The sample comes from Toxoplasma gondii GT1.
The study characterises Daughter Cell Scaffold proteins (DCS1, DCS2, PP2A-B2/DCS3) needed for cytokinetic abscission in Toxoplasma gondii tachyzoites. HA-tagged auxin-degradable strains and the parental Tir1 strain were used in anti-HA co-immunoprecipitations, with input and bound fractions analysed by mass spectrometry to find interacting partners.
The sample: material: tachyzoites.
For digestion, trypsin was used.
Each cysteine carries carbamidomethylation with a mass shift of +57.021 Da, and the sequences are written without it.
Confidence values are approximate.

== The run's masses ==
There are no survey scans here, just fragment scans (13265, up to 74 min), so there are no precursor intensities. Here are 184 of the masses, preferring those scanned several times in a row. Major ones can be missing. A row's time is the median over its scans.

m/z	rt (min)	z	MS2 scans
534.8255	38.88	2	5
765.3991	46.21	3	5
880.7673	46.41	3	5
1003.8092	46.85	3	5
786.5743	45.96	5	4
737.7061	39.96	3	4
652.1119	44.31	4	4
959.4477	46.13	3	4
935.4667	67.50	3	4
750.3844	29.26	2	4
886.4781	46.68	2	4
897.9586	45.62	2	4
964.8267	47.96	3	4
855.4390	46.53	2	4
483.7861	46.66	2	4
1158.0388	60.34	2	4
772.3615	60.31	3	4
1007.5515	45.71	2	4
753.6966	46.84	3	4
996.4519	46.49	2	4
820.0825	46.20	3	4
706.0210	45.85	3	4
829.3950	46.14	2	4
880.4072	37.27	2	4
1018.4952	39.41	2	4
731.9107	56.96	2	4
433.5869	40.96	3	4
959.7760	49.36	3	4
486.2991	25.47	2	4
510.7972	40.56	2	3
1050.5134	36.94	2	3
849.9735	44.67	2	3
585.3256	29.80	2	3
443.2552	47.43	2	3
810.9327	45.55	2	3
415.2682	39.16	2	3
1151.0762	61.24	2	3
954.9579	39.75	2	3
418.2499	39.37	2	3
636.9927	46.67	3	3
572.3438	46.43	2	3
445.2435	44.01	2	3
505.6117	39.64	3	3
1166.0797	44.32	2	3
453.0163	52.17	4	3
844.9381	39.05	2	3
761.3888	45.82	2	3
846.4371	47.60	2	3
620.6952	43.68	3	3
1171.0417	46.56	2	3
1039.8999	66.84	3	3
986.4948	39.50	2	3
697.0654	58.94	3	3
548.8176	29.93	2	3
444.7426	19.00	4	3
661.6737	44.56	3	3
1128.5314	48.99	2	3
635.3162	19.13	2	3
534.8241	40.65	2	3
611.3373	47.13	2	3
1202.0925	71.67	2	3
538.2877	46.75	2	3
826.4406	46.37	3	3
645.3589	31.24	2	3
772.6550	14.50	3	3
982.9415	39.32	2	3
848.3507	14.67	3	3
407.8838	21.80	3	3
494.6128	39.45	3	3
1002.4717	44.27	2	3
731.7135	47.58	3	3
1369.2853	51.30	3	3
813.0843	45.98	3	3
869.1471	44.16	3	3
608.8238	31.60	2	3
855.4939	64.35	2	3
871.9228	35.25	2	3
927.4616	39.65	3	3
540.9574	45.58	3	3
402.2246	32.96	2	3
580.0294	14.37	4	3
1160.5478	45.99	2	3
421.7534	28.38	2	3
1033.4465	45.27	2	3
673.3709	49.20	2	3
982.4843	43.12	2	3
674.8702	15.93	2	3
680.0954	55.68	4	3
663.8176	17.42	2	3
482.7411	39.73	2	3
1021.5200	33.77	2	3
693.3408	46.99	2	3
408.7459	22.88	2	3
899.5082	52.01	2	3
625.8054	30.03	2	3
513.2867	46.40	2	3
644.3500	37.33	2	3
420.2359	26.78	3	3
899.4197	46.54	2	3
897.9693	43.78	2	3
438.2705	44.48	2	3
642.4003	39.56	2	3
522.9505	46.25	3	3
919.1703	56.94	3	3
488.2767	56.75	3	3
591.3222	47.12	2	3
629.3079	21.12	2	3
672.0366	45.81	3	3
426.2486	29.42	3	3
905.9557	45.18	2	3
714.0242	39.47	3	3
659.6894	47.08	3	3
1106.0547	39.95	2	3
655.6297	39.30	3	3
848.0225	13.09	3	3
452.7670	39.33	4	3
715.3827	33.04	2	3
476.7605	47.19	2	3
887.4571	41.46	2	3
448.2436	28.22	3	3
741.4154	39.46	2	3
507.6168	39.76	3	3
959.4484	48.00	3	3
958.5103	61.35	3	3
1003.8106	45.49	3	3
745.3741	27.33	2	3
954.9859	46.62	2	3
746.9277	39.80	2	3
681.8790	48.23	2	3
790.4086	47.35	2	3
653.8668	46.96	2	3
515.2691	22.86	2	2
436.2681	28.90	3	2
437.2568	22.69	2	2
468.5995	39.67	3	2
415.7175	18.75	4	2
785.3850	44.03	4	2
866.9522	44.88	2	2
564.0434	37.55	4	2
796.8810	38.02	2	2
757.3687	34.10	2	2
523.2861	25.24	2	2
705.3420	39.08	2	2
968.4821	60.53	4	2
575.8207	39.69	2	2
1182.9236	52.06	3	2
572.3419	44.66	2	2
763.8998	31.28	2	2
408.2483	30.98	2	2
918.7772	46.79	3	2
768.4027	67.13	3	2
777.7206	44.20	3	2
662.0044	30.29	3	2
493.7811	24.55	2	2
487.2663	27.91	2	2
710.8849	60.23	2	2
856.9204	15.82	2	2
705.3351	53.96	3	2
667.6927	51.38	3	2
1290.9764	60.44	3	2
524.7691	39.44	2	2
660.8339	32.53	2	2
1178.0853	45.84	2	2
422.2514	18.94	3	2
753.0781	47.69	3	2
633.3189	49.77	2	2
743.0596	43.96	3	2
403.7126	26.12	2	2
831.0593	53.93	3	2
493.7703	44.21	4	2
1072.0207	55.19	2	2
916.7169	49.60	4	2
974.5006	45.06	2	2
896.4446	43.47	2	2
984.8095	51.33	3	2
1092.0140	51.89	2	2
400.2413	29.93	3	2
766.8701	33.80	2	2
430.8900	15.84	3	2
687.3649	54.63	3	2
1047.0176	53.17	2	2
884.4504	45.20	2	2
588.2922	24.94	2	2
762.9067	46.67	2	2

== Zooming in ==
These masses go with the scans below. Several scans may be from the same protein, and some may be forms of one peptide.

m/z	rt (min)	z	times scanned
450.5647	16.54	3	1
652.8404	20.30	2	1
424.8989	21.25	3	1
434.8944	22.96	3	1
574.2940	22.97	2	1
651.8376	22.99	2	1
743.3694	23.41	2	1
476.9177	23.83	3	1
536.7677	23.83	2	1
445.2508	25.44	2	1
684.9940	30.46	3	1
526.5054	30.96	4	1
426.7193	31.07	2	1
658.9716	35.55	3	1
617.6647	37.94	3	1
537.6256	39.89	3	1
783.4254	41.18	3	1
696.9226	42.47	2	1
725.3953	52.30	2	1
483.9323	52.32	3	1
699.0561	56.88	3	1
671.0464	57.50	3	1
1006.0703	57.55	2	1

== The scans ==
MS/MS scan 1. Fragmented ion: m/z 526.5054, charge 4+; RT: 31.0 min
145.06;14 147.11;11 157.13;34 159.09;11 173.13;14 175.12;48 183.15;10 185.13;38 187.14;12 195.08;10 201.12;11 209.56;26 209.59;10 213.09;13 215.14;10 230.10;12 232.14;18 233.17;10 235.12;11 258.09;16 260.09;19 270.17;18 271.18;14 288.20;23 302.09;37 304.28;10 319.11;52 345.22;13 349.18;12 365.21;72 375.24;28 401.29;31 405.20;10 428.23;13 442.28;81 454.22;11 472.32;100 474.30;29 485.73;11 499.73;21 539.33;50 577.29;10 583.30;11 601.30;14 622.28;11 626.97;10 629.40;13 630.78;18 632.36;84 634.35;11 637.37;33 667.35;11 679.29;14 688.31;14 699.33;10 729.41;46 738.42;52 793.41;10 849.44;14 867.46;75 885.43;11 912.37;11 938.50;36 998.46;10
Assigned peaks: 472.32 (y4), 632.36 (y5), 365.21 (y6^2), 175.12 (y1), 729.41 (y6), 401.29 (y3), 288.20 (y2), 499.73 (b9^2), 630.78 (b11^2), 679.29 (b12-NH3^2), 271.18 (y2-NH3), 428.23 (b4-H2O), 349.18 (b3), 583.30 (b5), 998.46 (b9)
Ranking:
1. KGYPHTGPCFDNPCAILR (firm)
Source protein: poly(ADP-ribose) glycohydrolase (TGGT1_280380, S7W2K3)
Another precursor seems to contribute: LAETYVSLR/2 at m/z 526.29, with 185.13 (b2), 375.24 (y3), 474.30 (y4), 637.37 (y5), 738.42 (y6), 867.46 (y7), 938.50 (y8)

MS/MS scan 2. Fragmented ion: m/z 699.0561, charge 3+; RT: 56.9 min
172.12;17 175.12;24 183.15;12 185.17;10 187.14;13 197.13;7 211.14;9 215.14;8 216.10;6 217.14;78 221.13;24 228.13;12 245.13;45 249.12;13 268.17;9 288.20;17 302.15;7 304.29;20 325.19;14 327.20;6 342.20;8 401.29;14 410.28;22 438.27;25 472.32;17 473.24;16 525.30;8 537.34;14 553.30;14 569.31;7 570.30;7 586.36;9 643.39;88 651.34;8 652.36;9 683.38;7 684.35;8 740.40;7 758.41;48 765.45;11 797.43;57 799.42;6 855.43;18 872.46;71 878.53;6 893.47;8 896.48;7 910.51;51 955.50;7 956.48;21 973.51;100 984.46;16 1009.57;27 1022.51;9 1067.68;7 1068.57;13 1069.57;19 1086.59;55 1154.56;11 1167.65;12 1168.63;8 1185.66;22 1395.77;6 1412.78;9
Assigned peaks: 973.51 (y9), 643.39 (y6), 217.14 (a2), 872.46 (y8), 797.43 (b8), 1086.59 (y10), 910.51 (b9), 758.41 (y7), 245.13 (b2), 1009.57 (b10), 438.27 (internal-PLGGI), 175.12 (y1), 1185.66 (y11), 956.48 (y9-NH3), 1069.57 (y10-NH3), 855.43 (y8-NH3), 288.20 (y2), 472.32 (y4), 473.24 (b4), 401.29 (y3), 325.19 (internal-PLGG), 537.34 (internal-PLGGIV), 187.14 (internal-LT-CO), 1068.57 (y10-H2O), 1167.65 (y11-H2O), 183.15 (internal-PL-CO), 228.13 (internal-LGG), 211.14 (internal-PL), 586.36 (y5), 268.17 (internal-PLG), 1412.78 (y14), 1168.63 (y11-NH3), 342.20 (internal-LLD), 215.14 (internal-LT), 955.50 (y9-H2O), 740.40 (b7), 683.38 (b6), 570.30 (b5), 197.13 (internal-LT-H2O), 216.10 (internal-TN), 327.20 (internal-GGIV), 1395.77 (y14-NH3)
Ranking:
1. MLLDPLGGIVLTNDGNAILR (firm)
Source protein: T-complex protein 1 subunit gamma (TGGT1_205440, A0A125YIY0)

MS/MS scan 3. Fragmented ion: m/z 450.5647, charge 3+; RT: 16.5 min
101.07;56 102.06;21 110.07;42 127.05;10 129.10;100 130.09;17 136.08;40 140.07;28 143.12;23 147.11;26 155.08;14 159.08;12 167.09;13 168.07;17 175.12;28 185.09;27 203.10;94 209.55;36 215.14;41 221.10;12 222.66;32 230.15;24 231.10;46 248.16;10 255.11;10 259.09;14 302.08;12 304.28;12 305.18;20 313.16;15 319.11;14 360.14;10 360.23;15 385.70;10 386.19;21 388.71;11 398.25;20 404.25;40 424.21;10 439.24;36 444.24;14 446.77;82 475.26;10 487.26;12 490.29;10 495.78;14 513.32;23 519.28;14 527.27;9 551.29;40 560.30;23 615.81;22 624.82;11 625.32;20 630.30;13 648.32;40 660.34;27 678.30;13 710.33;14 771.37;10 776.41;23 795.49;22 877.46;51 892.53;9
Assigned peaks: 129.10 (y1-H2O), 203.10 (a2), 877.46 (y8), 231.10 (b2), 648.32 (y6), 404.25 (y4), 551.29 (y10-H2O^2), 439.24 (y8^2), 147.11 (y1), 230.15 (y2-H2O), 776.41 (y7), 560.30 (y10^2), 615.81 (y11-H2O^2), 102.06 (Imm-E), 305.18 (y3), 130.09 (y1-NH3), 495.78 (y9^2), 519.28 (y5), 630.30 (y6-H2O), 487.26 (y9-NH3^2), 388.71 (y7^2), 624.82 (y11^2), 360.14 (b3), 248.16 (y2)
Ranking:
1. TEEITKEDVGTK (firm)
Source protein: T-complex protein 1 subunit gamma (TGGT1_205440, A0A125YIY0)

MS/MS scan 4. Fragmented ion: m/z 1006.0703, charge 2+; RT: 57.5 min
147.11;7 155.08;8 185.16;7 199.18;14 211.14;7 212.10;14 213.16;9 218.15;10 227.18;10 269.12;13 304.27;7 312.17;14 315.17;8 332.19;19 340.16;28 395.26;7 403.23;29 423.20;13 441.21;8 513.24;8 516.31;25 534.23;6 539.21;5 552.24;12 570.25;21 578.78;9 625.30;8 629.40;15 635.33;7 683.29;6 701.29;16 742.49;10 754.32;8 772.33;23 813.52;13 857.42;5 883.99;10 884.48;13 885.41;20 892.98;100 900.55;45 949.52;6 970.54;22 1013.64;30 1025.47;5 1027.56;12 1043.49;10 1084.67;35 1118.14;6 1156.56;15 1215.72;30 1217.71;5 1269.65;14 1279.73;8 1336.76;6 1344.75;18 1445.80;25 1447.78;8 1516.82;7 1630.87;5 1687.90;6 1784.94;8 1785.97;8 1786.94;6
Assigned peaks: 892.98 (y19^2), 900.55 (y9), 1084.67 (y11), 1215.72 (y12), 1013.64 (y10), 403.23 (y4), 340.16 (internal-PGGGA), 1445.80 (y14), 516.31 (y5), 332.19 (y3), 1344.75 (y13), 629.40 (y6), 212.10 (internal-PGG), 199.18 (a2), 1269.65 (b14), 813.52 (y8), 269.12 (internal-PGGG), 884.48 (y19-H2O^2 M+1), 883.99 (y19-H2O^2), 742.49 (y7), 218.15 (y2), 227.18 (b2), 315.17 (y3-NH3), 441.21 (internal-PGGGAT), 155.08 (internal-PG), 1784.94 (y19), 1516.82 (y15), 211.14 (internal-LP), 147.11 (y1), 949.52 (y20^2), 1687.90 (y18), 1630.87 (y17)
Ranking:
1. LLPGGGATEMAISALLLANAK (firm)
Source protein: T-complex protein 1 subunit gamma (TGGT1_205440, A0A125YIY0)

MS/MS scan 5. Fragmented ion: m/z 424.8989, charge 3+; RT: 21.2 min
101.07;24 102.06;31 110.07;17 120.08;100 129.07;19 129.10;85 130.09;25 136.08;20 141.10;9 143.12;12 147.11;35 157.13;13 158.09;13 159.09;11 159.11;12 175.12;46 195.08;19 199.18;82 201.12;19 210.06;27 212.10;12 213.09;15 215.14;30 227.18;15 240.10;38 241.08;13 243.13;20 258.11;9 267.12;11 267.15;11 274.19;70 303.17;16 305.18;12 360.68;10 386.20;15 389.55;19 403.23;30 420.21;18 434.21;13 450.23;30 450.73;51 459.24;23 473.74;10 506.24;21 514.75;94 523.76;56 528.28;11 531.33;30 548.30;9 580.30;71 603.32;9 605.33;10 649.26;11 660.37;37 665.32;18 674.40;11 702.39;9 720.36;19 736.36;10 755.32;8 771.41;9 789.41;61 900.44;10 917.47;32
Assigned peaks: 514.75 (y8-H2O^2), 199.18 (a2), 580.30 (y9^2), 274.19 (y2), 789.41 (y6), 523.76 (y8^2), 450.73 (y7-NH3^2), 175.12 (y1), 660.37 (y5), 917.47 (y7), 102.06 (Imm-E), 450.23 (y7-H2O^2), 403.23 (y3), 215.14 (internal-LE-CO), 531.33 (y4), 101.07 (Imm-Q), 459.24 (y7^2), 243.13 (internal-LE), 386.20 (y3-NH3), 227.18 (b2), 158.09 (y1-NH3), 900.44 (y7-NH3)
Ranking:
1. LLEQEEKEVR (firm)
Source protein: T-complex protein 1 subunit gamma (TGGT1_205440, A0A125YIY0)
Another precursor seems to contribute: QEFFDGKDGTK/3 at m/z 424.54, with 147.11 (y1), 258.11 (b2), 305.18 (y3), 420.21 (y4), 548.30 (y5), 605.33 (y6), 720.36 (y7)

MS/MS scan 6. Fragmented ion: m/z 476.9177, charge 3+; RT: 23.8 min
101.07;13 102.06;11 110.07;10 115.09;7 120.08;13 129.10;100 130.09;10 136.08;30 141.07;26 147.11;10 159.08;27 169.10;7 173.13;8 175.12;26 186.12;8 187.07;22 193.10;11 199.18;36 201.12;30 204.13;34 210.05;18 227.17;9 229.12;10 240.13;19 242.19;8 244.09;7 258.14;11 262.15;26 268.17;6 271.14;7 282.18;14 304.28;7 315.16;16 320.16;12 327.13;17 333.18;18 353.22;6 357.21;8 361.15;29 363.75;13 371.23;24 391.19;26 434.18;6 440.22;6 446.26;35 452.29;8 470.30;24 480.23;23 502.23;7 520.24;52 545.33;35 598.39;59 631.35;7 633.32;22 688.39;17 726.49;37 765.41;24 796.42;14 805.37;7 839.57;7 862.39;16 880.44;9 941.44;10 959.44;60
Assigned peaks: 959.44 (y9), 520.24 (y4), 201.12 (a2), 262.15 (y2), 391.19 (y3), 175.12 (y1), 371.23 (internal-EKI), 470.30 (b4), 480.23 (y9^2), 633.32 (y5), 327.13 (internal-PGGD), 862.39 (y8), 796.42 (b8), 102.06 (Imm-E), 229.12 (b2), 941.44 (y9-H2O), 357.21 (b3), 452.29 (b4-H2O), 805.37 (y7), 502.23 (y4-H2O), 268.17 (internal-IPG), 353.22 (internal-EKI-H2O), 440.22 (internal-PGGDL)
Ranking:
1. VEKIPGGDLEESR (firm)
Source protein: T-complex protein 1 subunit gamma (TGGT1_205440, A0A125YIY0)

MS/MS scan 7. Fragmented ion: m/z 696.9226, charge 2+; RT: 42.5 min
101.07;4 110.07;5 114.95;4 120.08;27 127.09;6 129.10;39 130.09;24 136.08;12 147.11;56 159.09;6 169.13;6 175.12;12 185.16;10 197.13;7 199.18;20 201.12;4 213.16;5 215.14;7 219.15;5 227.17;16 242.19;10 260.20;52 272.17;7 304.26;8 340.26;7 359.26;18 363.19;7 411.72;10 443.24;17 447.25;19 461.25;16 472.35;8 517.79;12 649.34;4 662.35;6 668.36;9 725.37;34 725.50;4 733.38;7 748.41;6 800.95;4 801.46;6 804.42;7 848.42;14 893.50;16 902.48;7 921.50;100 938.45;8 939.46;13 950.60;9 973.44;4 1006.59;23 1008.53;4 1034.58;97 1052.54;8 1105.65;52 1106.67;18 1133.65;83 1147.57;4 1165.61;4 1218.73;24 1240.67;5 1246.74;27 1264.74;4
Assigned peaks: 921.50 (b8), 1034.58 (b9), 1133.65 (b10), 147.11 (y1), 1105.65 (a10), 260.20 (y2), 129.10 (y1-H2O), 725.37 (b6), 1246.74 (b11), 1218.73 (a11), 130.09 (y1-NH3), 1006.59 (a9), 359.26 (y3), 443.24 (b3), 461.25 (b8^2), 893.50 (a8), 517.79 (b9^2), 411.72 (b7^2), 185.16 (internal-VL-CO), 242.19 (y2-H2O), 668.36 (b5), 950.60 (y9), 472.35 (y4), 197.13 (internal-PV), 363.19 (b6^2), 804.42 (b7-H2O), 169.13 (internal-PV-CO), 213.16 (internal-VL), 725.50 (y7), 101.07 (Imm-Q)
Ranking:
1. [+42.0106]-MIRPQGPVLVLK (firm)
Source protein: T-complex protein 1 subunit gamma (TGGT1_205440, A0A125YIY0)

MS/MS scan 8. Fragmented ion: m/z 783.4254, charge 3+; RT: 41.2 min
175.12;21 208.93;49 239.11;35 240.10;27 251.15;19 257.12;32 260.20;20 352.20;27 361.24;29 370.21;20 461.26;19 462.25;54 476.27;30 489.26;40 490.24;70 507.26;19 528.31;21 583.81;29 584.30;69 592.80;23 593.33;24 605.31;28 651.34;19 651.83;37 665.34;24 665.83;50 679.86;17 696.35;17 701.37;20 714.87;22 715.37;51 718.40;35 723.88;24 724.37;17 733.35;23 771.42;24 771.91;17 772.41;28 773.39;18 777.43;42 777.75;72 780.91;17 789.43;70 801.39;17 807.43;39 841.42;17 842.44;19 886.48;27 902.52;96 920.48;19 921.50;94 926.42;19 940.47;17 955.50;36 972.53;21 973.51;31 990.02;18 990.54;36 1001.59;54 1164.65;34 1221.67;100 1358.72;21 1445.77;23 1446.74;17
Assigned peaks: 1221.67 (y11), 902.52 (y8), 921.50 (y17^2), 777.75 (p-NH3^3), 490.24 (b4-NH3), 789.43 (y7), 584.30 (b11-NH3^2), 1001.59 (y9), 715.37 (b13-NH3^2), 665.83 (b12-NH3^2), 777.43 (p-H2O^3), 489.26 (b4-H2O), 807.43 (b15-NH3^2), 990.54 (b9), 718.40 (y6), 239.11 (b2-H2O), 1164.65 (y10), 257.12 (b2), 973.51 (b9-NH3), 476.27 (y4), 583.81 (b11-H2O^2), 361.24 (y3), 605.31 (y5), 772.41 (b7-H2O), 886.48 (b8-NH3), 240.10 (b2-NH3), 352.20 (b3-H2O), 665.34 (b12-H2O^2), 723.88 (b13^2), 771.42 (y7-H2O), 1445.77 (y13), 592.80 (b11^2), 714.87 (b13-H2O^2), 972.53 (b9-H2O), 1358.72 (y12), 701.37 (y6-NH3), 260.20 (y2), 370.21 (b3), 251.15 (internal-LH), 507.26 (b4), 773.39 (b7-NH3), 990.02 (y18^2), 771.91 (b14-NH3^2), 1446.74 (b13), 679.86 (y12^2)
Ranking:
1. QQLHPSVISHGYVLALEDTLK (firm)
Source protein: T-complex protein 1 subunit gamma (TGGT1_205440, A0A125YIY0)

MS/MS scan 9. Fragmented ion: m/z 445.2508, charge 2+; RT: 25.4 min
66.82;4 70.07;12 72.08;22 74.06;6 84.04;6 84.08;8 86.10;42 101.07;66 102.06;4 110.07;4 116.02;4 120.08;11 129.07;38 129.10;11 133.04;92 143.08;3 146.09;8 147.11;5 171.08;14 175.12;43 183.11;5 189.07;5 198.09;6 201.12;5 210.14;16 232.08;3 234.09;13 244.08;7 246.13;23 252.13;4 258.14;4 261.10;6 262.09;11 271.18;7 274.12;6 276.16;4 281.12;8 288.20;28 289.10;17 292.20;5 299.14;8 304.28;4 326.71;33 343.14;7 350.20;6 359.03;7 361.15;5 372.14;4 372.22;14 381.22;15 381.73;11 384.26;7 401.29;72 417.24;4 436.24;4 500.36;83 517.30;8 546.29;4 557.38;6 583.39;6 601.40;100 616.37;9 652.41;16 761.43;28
Assigned peaks: 601.40 (y5), 133.04 (Imm-C(cam)), 500.36 (y4), 401.29 (y3), 101.07 (a2), 175.12 (y1), 86.10 (Imm-L/I), 129.07 (b2), 288.20 (y2), 761.43 (y6), 72.08 (Imm-V), 289.10 (b3), 381.22 (y6^2), 372.22 (y6-H2O^2), 234.09 (internal-CT-CO), 262.09 (internal-CT), 384.26 (y3-NH3), 244.08 (internal-CT-H2O), 343.14 (internal-CTV-H2O), 271.18 (y2-NH3), 261.10 (a3), 583.39 (y5-H2O), 74.06 (Imm-T), 292.20 (y5-H2O^2), 183.11 (internal-TV-H2O), 201.12 (internal-TV), 361.15 (internal-CTV), 372.14 (b4-H2O), 436.24 (p-H2O^2), 232.08 (internal-AC)
Ranking:
1. GACTVLLR (firm)
Source protein: T-complex protein 1 subunit gamma (TGGT1_205440, A0A125YIY0)

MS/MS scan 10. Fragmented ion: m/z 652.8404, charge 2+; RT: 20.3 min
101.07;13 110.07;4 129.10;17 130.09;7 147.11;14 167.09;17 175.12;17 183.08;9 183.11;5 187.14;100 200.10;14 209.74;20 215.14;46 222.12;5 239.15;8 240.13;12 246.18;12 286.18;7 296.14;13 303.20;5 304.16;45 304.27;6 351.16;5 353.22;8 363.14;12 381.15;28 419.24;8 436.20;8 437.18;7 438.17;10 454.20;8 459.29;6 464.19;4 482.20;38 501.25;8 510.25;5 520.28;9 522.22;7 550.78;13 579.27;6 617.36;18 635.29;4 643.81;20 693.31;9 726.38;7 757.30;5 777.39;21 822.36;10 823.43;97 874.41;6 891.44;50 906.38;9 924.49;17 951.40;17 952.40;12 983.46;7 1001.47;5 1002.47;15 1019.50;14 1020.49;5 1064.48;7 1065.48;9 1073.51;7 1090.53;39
Assigned peaks: 187.14 (a2), 891.44 (y8), 215.14 (b2), 1090.53 (y10), 777.39 (y7), 617.36 (y6), 129.10 (y1-H2O), 1002.47 (y9-NH3), 1019.50 (y9), 147.11 (y1), 101.07 (Imm-Q), 246.18 (y2), 501.25 (y9-H2O^2), 286.18 (b3), 130.09 (y1-NH3), 1073.51 (y10-NH3), 874.41 (y8-NH3), 459.29 (y4), 510.25 (y9^2)
Ranking:
1. TLAQNCGTNVVK (firm)
Source protein: T-complex protein 1 subunit gamma (TGGT1_205440, A0A125YIY0)

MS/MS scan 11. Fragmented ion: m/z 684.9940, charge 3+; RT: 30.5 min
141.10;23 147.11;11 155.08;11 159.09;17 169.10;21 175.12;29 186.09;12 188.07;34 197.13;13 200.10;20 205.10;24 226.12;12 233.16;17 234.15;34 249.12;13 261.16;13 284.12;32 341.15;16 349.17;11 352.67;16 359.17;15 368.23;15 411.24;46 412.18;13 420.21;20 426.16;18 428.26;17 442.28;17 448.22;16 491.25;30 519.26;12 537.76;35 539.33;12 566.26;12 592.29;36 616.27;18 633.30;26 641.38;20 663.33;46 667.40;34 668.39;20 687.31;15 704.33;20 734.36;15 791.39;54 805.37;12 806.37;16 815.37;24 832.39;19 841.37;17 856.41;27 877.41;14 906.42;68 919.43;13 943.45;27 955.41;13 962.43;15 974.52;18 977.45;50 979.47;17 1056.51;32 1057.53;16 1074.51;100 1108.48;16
Assigned peaks: nothing assigned
Ranking: no confident match

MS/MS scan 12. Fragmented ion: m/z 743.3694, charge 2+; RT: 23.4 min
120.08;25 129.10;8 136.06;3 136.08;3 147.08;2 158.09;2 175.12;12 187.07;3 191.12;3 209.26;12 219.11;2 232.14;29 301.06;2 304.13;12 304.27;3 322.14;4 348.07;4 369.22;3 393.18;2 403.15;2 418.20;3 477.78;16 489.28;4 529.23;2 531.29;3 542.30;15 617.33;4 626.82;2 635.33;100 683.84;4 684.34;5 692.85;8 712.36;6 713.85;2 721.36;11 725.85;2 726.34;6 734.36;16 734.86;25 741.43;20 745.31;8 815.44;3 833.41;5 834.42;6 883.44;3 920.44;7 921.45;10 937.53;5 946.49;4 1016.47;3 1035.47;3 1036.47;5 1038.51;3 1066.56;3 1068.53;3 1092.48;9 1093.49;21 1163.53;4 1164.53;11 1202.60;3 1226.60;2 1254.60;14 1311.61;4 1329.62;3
Assigned peaks: nothing assigned
Ranking: unassigned

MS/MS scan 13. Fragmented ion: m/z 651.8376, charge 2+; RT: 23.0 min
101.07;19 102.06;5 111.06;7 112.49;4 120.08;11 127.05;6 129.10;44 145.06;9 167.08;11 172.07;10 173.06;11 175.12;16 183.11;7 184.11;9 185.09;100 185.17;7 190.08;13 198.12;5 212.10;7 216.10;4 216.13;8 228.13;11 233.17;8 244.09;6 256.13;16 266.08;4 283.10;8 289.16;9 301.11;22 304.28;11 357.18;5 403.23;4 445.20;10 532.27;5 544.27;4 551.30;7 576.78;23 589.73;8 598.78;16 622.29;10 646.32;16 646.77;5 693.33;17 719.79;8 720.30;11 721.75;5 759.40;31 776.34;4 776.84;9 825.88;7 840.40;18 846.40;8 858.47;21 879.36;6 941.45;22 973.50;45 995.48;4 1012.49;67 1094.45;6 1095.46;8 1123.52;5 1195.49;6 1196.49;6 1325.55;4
Assigned peaks: 973.50 (y8), 759.40 (y6), 858.47 (y7), 175.12 (y1), 646.32 (y5), 445.20 (b5), 551.30 (y9^2), 532.27 (y4), 102.06 (Imm-E), 403.23 (y3), 544.27 (b6)
Ranking:
1. GGSKDVLNEVER (firm)
Source protein: T-complex protein 1 subunit gamma (TGGT1_205440, A0A125YIY0)

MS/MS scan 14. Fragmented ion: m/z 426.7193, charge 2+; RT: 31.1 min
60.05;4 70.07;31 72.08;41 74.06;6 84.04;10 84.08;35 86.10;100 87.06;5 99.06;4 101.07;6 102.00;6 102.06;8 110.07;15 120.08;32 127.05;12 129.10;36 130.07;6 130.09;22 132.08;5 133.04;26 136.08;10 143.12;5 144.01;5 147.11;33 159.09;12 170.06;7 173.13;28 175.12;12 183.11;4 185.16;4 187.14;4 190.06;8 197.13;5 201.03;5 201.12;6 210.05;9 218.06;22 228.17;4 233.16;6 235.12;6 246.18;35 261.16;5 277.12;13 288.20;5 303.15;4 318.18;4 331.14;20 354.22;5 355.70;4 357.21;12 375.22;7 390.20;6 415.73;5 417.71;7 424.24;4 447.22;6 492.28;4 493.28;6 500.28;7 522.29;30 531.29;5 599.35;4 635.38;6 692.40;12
Assigned peaks: 86.10 (Imm-L/I), 72.08 (Imm-V), 129.10 (y1-H2O), 84.08 (Imm-K-NH3), 246.18 (y2), 147.11 (y1), 120.08 (Imm-F), 522.29 (y4), 133.04 (a1), 218.06 (b2), 130.09 (y1-NH3), 331.14 (b3), 277.12 (internal-FE), 692.40 (y6), 357.21 (y3-H2O), 84.04 (Imm-E-H2O), 102.06 (Imm-E), 190.06 (a2), 375.22 (y3), 417.71 (p-H2O^2), 447.22 (internal-GLFE), 635.38 (y5), 390.20 (internal-LFE), 233.16 (internal-LF-CO), 261.16 (internal-LF), 318.18 (internal-GLF), 228.17 (y2-H2O), 303.15 (a3)
Ranking:
1. CGLFEVK (firm)
Source protein: T-complex protein 1 subunit gamma (TGGT1_205440, A0A125YIY0)

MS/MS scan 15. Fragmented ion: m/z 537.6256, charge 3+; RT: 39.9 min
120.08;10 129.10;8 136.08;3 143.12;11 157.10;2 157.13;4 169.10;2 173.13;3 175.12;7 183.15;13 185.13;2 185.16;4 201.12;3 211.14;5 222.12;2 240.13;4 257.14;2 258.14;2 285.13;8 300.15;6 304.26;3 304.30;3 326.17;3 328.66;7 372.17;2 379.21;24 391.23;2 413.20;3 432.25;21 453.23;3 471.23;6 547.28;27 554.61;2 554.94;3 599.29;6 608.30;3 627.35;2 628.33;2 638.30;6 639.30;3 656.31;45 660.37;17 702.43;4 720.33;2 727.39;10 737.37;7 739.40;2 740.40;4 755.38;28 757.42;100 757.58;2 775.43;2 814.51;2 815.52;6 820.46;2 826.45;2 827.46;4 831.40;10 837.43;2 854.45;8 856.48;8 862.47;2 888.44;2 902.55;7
Assigned peaks: 757.42 (y7), 656.31 (b6), 755.38 (b7), 547.28 (y5), 379.21 (y7^2), 432.25 (y4), 660.37 (y6), 183.15 (internal-PL-CO), 727.39 (a7), 120.08 (Imm-F), 285.13 (b2), 854.45 (b8), 129.10 (internal-GV-CO), 175.12 (y1), 328.66 (b6^2), 737.37 (b7-H2O), 471.23 (b4), 599.29 (b5), 300.15 (b5^2), 638.30 (b6-H2O), 211.14 (internal-PL), 240.13 (internal-SLG-H2O), 740.40 (y7-NH3), 326.17 (internal-PLD), 453.23 (b4-H2O), 413.20 (internal-PLDS), 201.12 (internal-SL), 173.13 (internal-SL-CO), 739.40 (y7-H2O), 258.14 (internal-SLG), 372.17 (b3), 257.14 (a2), 826.45 (a8), 837.43 (b8-NH3), 157.10 (internal-GV)
Ranking:
1. HFSVQGVVPLDSLGR (firm)
Source protein: poly(ADP-ribose) glycohydrolase (TGGT1_280380, S7W2K3)

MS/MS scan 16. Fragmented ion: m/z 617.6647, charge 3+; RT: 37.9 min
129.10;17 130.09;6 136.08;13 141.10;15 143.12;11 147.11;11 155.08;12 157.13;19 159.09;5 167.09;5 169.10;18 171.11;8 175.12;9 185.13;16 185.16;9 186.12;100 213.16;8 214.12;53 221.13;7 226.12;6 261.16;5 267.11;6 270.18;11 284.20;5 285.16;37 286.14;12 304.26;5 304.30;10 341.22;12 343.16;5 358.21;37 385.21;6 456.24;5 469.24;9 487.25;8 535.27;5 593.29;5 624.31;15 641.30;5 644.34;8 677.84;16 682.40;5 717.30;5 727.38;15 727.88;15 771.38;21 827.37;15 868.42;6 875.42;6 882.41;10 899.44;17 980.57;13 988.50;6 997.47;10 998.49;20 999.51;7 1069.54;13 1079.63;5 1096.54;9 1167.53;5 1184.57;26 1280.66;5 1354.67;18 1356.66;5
Assigned peaks: 186.12 (a2), 214.12 (b2), 285.16 (b3), 358.21 (y3), 1184.57 (y10), 771.38 (y6), 998.49 (y8), 157.13 (internal-AI-CO), 1354.67 (y12), 899.44 (y7), 129.10 (y1-H2O), 185.13 (internal-AI), 677.84 (y12^2), 624.31 (y5), 727.88 (y13^2 M+1), 727.38 (y13^2), 1069.54 (y9), 341.22 (internal-AIVG), 270.18 (internal-IVG), 147.11 (y1), 143.12 (internal-VA-CO), 882.41 (y7-NH3), 469.24 (y4-H2O), 185.16 (internal-IV-CO), 171.11 (internal-VA), 213.16 (internal-IV), 487.25 (y4), 385.21 (internal-VGID), 130.09 (y1-NH3), 267.11 (internal-HE), 535.27 (y9^2), 261.16 (y2), 284.20 (internal-VAI), 1167.53 (y10-NH3)
Ranking:
1. NVAIVGIDAVQFHEPNK (firm)
Source protein: poly(ADP-ribose) glycohydrolase (TGGT1_280380, S7W2K3)

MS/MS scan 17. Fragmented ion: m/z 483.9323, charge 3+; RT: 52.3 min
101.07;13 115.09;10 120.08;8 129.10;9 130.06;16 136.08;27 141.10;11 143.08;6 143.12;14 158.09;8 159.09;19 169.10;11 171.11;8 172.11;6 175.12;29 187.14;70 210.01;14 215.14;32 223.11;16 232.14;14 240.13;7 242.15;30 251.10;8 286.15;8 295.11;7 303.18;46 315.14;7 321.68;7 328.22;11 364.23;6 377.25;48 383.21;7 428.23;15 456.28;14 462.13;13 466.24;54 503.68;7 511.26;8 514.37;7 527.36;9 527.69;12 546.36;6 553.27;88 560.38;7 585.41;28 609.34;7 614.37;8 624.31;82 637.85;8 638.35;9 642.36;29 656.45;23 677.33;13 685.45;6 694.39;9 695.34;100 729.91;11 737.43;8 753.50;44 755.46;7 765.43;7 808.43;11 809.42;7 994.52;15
Assigned peaks: 695.34 (y7), 553.27 (y5), 624.31 (y6), 187.14 (a2), 466.24 (y4), 303.18 (y3), 215.14 (b2), 242.15 (internal-IQ), 642.36 (b5), 175.12 (y1), 136.08 (Imm-Y), 159.09 (Imm-W), 223.11 (internal-SY-CO), 428.23 (internal-IQW), 994.52 (y9), 456.28 (b4), 232.14 (y2), 677.33 (y7-H2O), 101.07 (Imm-Q), 808.43 (y8), 328.22 (b3), 115.09 (internal-AA-CO), 614.37 (a5), 737.43 (b6-H2O), 251.10 (internal-SY), 158.09 (y1-NH3), 286.15 (y3-NH3), 315.14 (internal-QW), 143.08 (internal-AA)
Ranking:
1. TLIQWLAASYAGR (firm)
Source protein: poly(ADP-ribose) glycohydrolase (TGGT1_280380, S7W2K3)

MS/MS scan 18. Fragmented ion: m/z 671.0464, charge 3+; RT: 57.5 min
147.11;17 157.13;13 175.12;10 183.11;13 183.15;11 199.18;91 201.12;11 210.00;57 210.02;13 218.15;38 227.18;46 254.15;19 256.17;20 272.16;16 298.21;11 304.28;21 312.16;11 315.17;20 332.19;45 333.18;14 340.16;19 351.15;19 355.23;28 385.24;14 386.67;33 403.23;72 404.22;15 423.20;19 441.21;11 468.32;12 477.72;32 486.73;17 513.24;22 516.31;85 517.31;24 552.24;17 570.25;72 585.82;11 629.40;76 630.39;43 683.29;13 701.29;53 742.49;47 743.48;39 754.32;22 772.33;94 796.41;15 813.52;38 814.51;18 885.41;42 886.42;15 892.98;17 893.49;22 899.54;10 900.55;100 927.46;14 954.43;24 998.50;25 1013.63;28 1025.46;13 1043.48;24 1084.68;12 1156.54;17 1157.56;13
The same neutral mass as scan 4, at another charge and at about the same time. Shared peaks include that scan's y5, y6, y7, y8, y9, y10, y11 and y19^2.
Assigned peaks: 900.55 (y9), 199.18 (a2), 516.31 (y5), 629.40 (y6), 403.23 (y4), 742.49 (y7), 227.18 (b2), 332.19 (y3), 813.52 (y8), 218.15 (y2), 1013.63 (y10), 998.50 (b11), 893.49 (y19^2 M+1), 315.17 (y3-NH3), 254.15 (internal-AIS-H2O), 340.16 (internal-PGGGA), 892.98 (y19^2), 147.11 (y1), 272.16 (internal-AIS), 796.41 (b9), 927.46 (b10), 385.24 (internal-ISAL), 1084.68 (y11), 201.12 (y2-NH3), 441.21 (internal-PGGGAT), 298.21 (internal-ALL)
Ranking:
1. LLPGGGATEMAISALLLANAK (firm)
Source protein: T-complex protein 1 subunit gamma (TGGT1_205440, A0A125YIY0)

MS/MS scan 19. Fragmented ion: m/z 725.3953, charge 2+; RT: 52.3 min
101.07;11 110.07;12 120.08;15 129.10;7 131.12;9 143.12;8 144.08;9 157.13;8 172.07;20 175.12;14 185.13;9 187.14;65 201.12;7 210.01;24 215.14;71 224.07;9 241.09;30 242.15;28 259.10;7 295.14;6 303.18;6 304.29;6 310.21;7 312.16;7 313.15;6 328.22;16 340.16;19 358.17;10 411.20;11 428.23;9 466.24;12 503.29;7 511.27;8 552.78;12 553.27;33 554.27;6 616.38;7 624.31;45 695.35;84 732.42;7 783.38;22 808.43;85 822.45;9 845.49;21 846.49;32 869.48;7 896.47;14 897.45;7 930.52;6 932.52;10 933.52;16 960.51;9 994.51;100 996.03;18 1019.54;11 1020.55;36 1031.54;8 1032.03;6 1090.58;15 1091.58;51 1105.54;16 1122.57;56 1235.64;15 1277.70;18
Same neutral mass as scan 17, in a different charge state and at about the same time. Shared peaks include that scan's y1, y3, y4, y5, y6, y7, y8 and y9.
Assigned peaks: 994.51 (y9), 808.43 (y8), 695.35 (y7), 215.14 (b2), 187.14 (a2), 1122.57 (y10), 624.31 (y6), 553.27 (y5), 242.15 (internal-IQ), 1105.54 (y10-NH3), 328.22 (b3), 1235.64 (y11), 175.12 (y1), 466.24 (y4), 552.78 (y10-H2O^2), 101.07 (Imm-Q), 185.13 (internal-LA), 428.23 (internal-IQW), 157.13 (internal-LA-CO), 310.21 (b3-H2O), 303.18 (y3)
Ranking:
1. TLIQWLAASYAGR (firm)
Source protein: poly(ADP-ribose) glycohydrolase (TGGT1_280380, S7W2K3)

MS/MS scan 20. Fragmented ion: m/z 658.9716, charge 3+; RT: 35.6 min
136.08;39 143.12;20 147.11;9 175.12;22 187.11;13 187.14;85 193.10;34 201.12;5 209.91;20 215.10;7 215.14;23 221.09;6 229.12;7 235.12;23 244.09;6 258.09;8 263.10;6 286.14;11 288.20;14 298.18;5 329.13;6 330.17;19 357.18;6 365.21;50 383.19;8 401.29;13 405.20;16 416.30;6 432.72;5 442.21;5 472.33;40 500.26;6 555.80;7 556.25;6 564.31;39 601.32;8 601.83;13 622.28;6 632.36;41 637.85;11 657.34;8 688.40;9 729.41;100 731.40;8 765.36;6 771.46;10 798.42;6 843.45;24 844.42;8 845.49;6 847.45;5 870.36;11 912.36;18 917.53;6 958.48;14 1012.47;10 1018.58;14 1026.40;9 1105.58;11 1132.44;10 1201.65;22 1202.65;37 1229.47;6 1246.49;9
Compared with scan 1, the neutral mass is about 128.10 Da lighter. The peaks in common include scan 1's y1, y2, y3, y4, y5, y6 and y6^2. Shifted by that mass: that scan's b3 to 221.09 (b2 here), b9 to 870.36 (b8 here).
Assigned peaks: 729.41 (y6), 365.21 (y6^2), 632.36 (y5), 472.33 (y4), 136.08 (Imm-Y), 193.10 (a2), 843.45 (y7), 235.12 (internal-PH), 175.12 (y1), 288.20 (y2), 958.48 (y8), 401.29 (y3), 870.36 (b8), 1132.44 (b10), 1246.49 (b11), 258.09 (internal-PC), 556.25 (b5), 221.09 (b2), 1229.47 (b11-NH3), 263.10 (internal-FD), 329.13 (internal-PCA), 442.21 (internal-PCAI)
Ranking:
1. GYPHTGPCFDNPCAILR (firm)
Source protein: poly(ADP-ribose) glycohydrolase (TGGT1_280380, S7W2K3)

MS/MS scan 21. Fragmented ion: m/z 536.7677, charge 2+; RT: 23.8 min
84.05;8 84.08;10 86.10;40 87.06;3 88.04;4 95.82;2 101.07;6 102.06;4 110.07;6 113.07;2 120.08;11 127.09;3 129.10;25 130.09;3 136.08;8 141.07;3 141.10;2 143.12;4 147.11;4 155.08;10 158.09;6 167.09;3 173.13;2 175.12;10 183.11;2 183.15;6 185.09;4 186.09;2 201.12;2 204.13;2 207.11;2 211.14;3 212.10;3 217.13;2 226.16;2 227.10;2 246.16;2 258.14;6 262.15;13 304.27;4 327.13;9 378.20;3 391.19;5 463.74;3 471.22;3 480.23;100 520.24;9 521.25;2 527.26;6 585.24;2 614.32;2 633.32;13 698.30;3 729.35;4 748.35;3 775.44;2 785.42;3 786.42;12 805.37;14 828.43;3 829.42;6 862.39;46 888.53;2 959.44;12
Compared with scan 6, the neutral mass is about 356.21 Da lighter. Recurring here: scan 6's y2, y3, y4, y5, y7, y8, y9 and y9^2.
Assigned peaks: 480.23 (y9^2), 862.39 (y8), 86.10 (Imm-L/I), 805.37 (y7), 633.32 (y5), 262.15 (y2), 959.44 (y9), 175.12 (y1), 155.08 (internal-PG), 327.13 (internal-PGGD), 520.24 (y4), 84.05 (Imm-E-H2O), 158.09 (y1-NH3), 183.15 (a2), 391.19 (y3), 102.06 (Imm-E), 88.04 (Imm-D), 471.22 (y9-H2O^2), 127.09 (internal-PG-CO), 212.10 (internal-PGG), 748.35 (y6), 211.14 (b2)
Ranking:
1. IPGGDLEESR (firm)
Source protein: T-complex protein 1 subunit gamma (TGGT1_205440, A0A125YIY0)

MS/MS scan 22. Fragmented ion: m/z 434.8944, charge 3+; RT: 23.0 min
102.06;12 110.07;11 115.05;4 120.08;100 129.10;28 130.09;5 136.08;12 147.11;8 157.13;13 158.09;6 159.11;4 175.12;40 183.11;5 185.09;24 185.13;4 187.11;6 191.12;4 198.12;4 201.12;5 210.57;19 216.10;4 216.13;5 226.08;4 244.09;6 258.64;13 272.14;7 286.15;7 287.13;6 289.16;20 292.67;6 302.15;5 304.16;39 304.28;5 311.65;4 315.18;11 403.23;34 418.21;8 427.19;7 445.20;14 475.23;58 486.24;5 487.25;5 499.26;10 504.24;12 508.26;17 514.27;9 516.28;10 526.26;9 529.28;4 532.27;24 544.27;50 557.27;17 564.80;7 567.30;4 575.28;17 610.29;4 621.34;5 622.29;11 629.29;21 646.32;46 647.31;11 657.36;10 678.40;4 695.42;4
Same neutral mass as scan 13, at another charge and at about the same time. The peaks in common include that scan's b5, b6, y1, y3, y4 and y5.
Assigned peaks: 544.27 (b6), 646.32 (y5), 175.12 (y1), 304.16 (y2), 403.23 (y3), 532.27 (y4), 629.29 (y5-NH3), 445.20 (b5), 102.06 (Imm-E), 657.36 (b7), 516.28 (a6), 514.27 (y4-H2O), 526.26 (b6-H2O), 427.19 (b5-H2O), 286.15 (y2-H2O), 158.09 (y1-NH3), 287.13 (y2-NH3), 487.25 (y8^2), 115.05 (b2)
Ranking:
1. GGSKDVLNEVER (firm)
Source protein: T-complex protein 1 subunit gamma (TGGT1_205440, A0A125YIY0)

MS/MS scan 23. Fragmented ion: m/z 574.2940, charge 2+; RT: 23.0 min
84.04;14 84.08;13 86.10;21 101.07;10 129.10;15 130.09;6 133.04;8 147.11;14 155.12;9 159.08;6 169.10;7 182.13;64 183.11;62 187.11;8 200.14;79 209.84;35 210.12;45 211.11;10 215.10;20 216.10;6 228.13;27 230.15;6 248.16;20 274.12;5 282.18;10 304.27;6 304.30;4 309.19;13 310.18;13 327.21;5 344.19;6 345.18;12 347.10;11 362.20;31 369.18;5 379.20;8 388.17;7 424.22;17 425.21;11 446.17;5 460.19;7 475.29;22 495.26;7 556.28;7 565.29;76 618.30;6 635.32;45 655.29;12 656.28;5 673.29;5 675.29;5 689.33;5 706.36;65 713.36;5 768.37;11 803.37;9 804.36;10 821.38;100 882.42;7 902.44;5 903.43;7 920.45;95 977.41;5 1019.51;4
Assigned peaks: 821.38 (y7), 920.45 (y8), 200.14 (a2), 565.29 (p-H2O^2), 706.36 (y6), 635.32 (y5), 210.12 (b2-H2O), 362.20 (y3), 228.13 (b2), 475.29 (y4), 86.10 (Imm-L/I), 248.16 (y2), 215.10 (internal-VD), 424.22 (b4-H2O), 129.10 (y1-H2O), 84.04 (Imm-Q-NH3), 147.11 (y1), 84.08 (Imm-K-NH3), 310.18 (b3-NH3), 309.19 (b3-H2O), 655.29 (b6-H2O), 345.18 (y3-NH3), 347.10 (internal-DAC), 425.21 (b4-NH3), 768.37 (b7-H2O), 101.07 (a1), 804.36 (y7-NH3), 211.11 (b2-NH3), 803.37 (y7-H2O), 187.11 (internal-VD-CO), 133.04 (Imm-C(cam)), 903.43 (y8-NH3), 882.42 (b8-H2O), 495.26 (b5-H2O), 388.17 (internal-CLN), 460.19 (internal-DACL), 216.10 (internal-NT), 344.19 (y3-H2O), 230.15 (y2-H2O), 130.09 (y1-NH3), 902.44 (y8-H2O), 446.17 (internal-VDAC), 327.21 (b3), 673.29 (b6), 689.33 (y6-NH3), 274.12 (internal-CL), 1019.51 (y9)
Ranking:
1. QVVDACLNTK (firm)
Source protein: T-complex protein 1 subunit gamma (TGGT1_205440, A0A125YIY0)

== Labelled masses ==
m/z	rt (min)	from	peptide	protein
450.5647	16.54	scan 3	TEEITKEDVGTK	T-complex protein 1 subunit gamma (A0A125YIY0)
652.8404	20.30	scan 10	TLAQNCGTNVVK	T-complex protein 1 subunit gamma (A0A125YIY0)
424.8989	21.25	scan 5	LLEQEEKEVR	T-complex protein 1 subunit gamma (A0A125YIY0)
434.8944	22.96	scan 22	GGSKDVLNEVER	T-complex protein 1 subunit gamma (A0A125YIY0)
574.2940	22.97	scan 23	QVVDACLNTK	T-complex protein 1 subunit gamma (A0A125YIY0)
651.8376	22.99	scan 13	GGSKDVLNEVER	T-complex protein 1 subunit gamma (A0A125YIY0)
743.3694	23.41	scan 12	unknown	-
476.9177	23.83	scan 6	VEKIPGGDLEESR	T-complex protein 1 subunit gamma (A0A125YIY0)
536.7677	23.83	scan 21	IPGGDLEESR	T-complex protein 1 subunit gamma (A0A125YIY0)
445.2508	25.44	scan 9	GACTVLLR	T-complex protein 1 subunit gamma (A0A125YIY0)
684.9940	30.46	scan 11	unknown	-
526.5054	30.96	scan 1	KGYPHTGPCFDNPCAILR	poly(ADP-ribose) glycohydrolase (S7W2K3)
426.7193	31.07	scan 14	CGLFEVK	T-complex protein 1 subunit gamma (A0A125YIY0)
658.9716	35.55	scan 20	GYPHTGPCFDNPCAILR	poly(ADP-ribose) glycohydrolase (S7W2K3)
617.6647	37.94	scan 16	NVAIVGIDAVQFHEPNK	poly(ADP-ribose) glycohydrolase (S7W2K3)
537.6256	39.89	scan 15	HFSVQGVVPLDSLGR	poly(ADP-ribose) glycohydrolase (S7W2K3)
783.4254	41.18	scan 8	QQLHPSVISHGYVLALEDTLK	T-complex protein 1 subunit gamma (A0A125YIY0)
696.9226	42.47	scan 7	[+42.0106]-MIRPQGPVLVLK	T-complex protein 1 subunit gamma (A0A125YIY0)
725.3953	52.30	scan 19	TLIQWLAASYAGR	poly(ADP-ribose) glycohydrolase (S7W2K3)
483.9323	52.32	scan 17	TLIQWLAASYAGR	poly(ADP-ribose) glycohydrolase (S7W2K3)
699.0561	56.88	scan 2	MLLDPLGGIVLTNDGNAILR	T-complex protein 1 subunit gamma (A0A125YIY0)
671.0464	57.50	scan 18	LLPGGGATEMAISALLLANAK	T-complex protein 1 subunit gamma (A0A125YIY0)
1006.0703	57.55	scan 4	LLPGGGATEMAISALLLANAK	T-complex protein 1 subunit gamma (A0A125YIY0)

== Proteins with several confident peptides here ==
- Scans 1, 15, 16, 17, 19 and 20: 5 peptides of poly(ADP-ribose) glycohydrolase (TGGT1_280380, S7W2K3). These scans cover residues 33-50, 398-412, 414-430 and 482-494 of its 553 residues.
- Scans 2, 3, 4, 5, 6, 7, 8, 9, 10, 13, 14, 18, 21, 22 and 23: 13 peptides of T-complex protein 1 subunit gamma (TGGT1_205440, A0A125YIY0). These scans cover residues 1-12, 50-69, 117-137, 156-165, 204-216, 270-279, 338-356, 373-392, 410-430 and 453-464 of its 556 residues.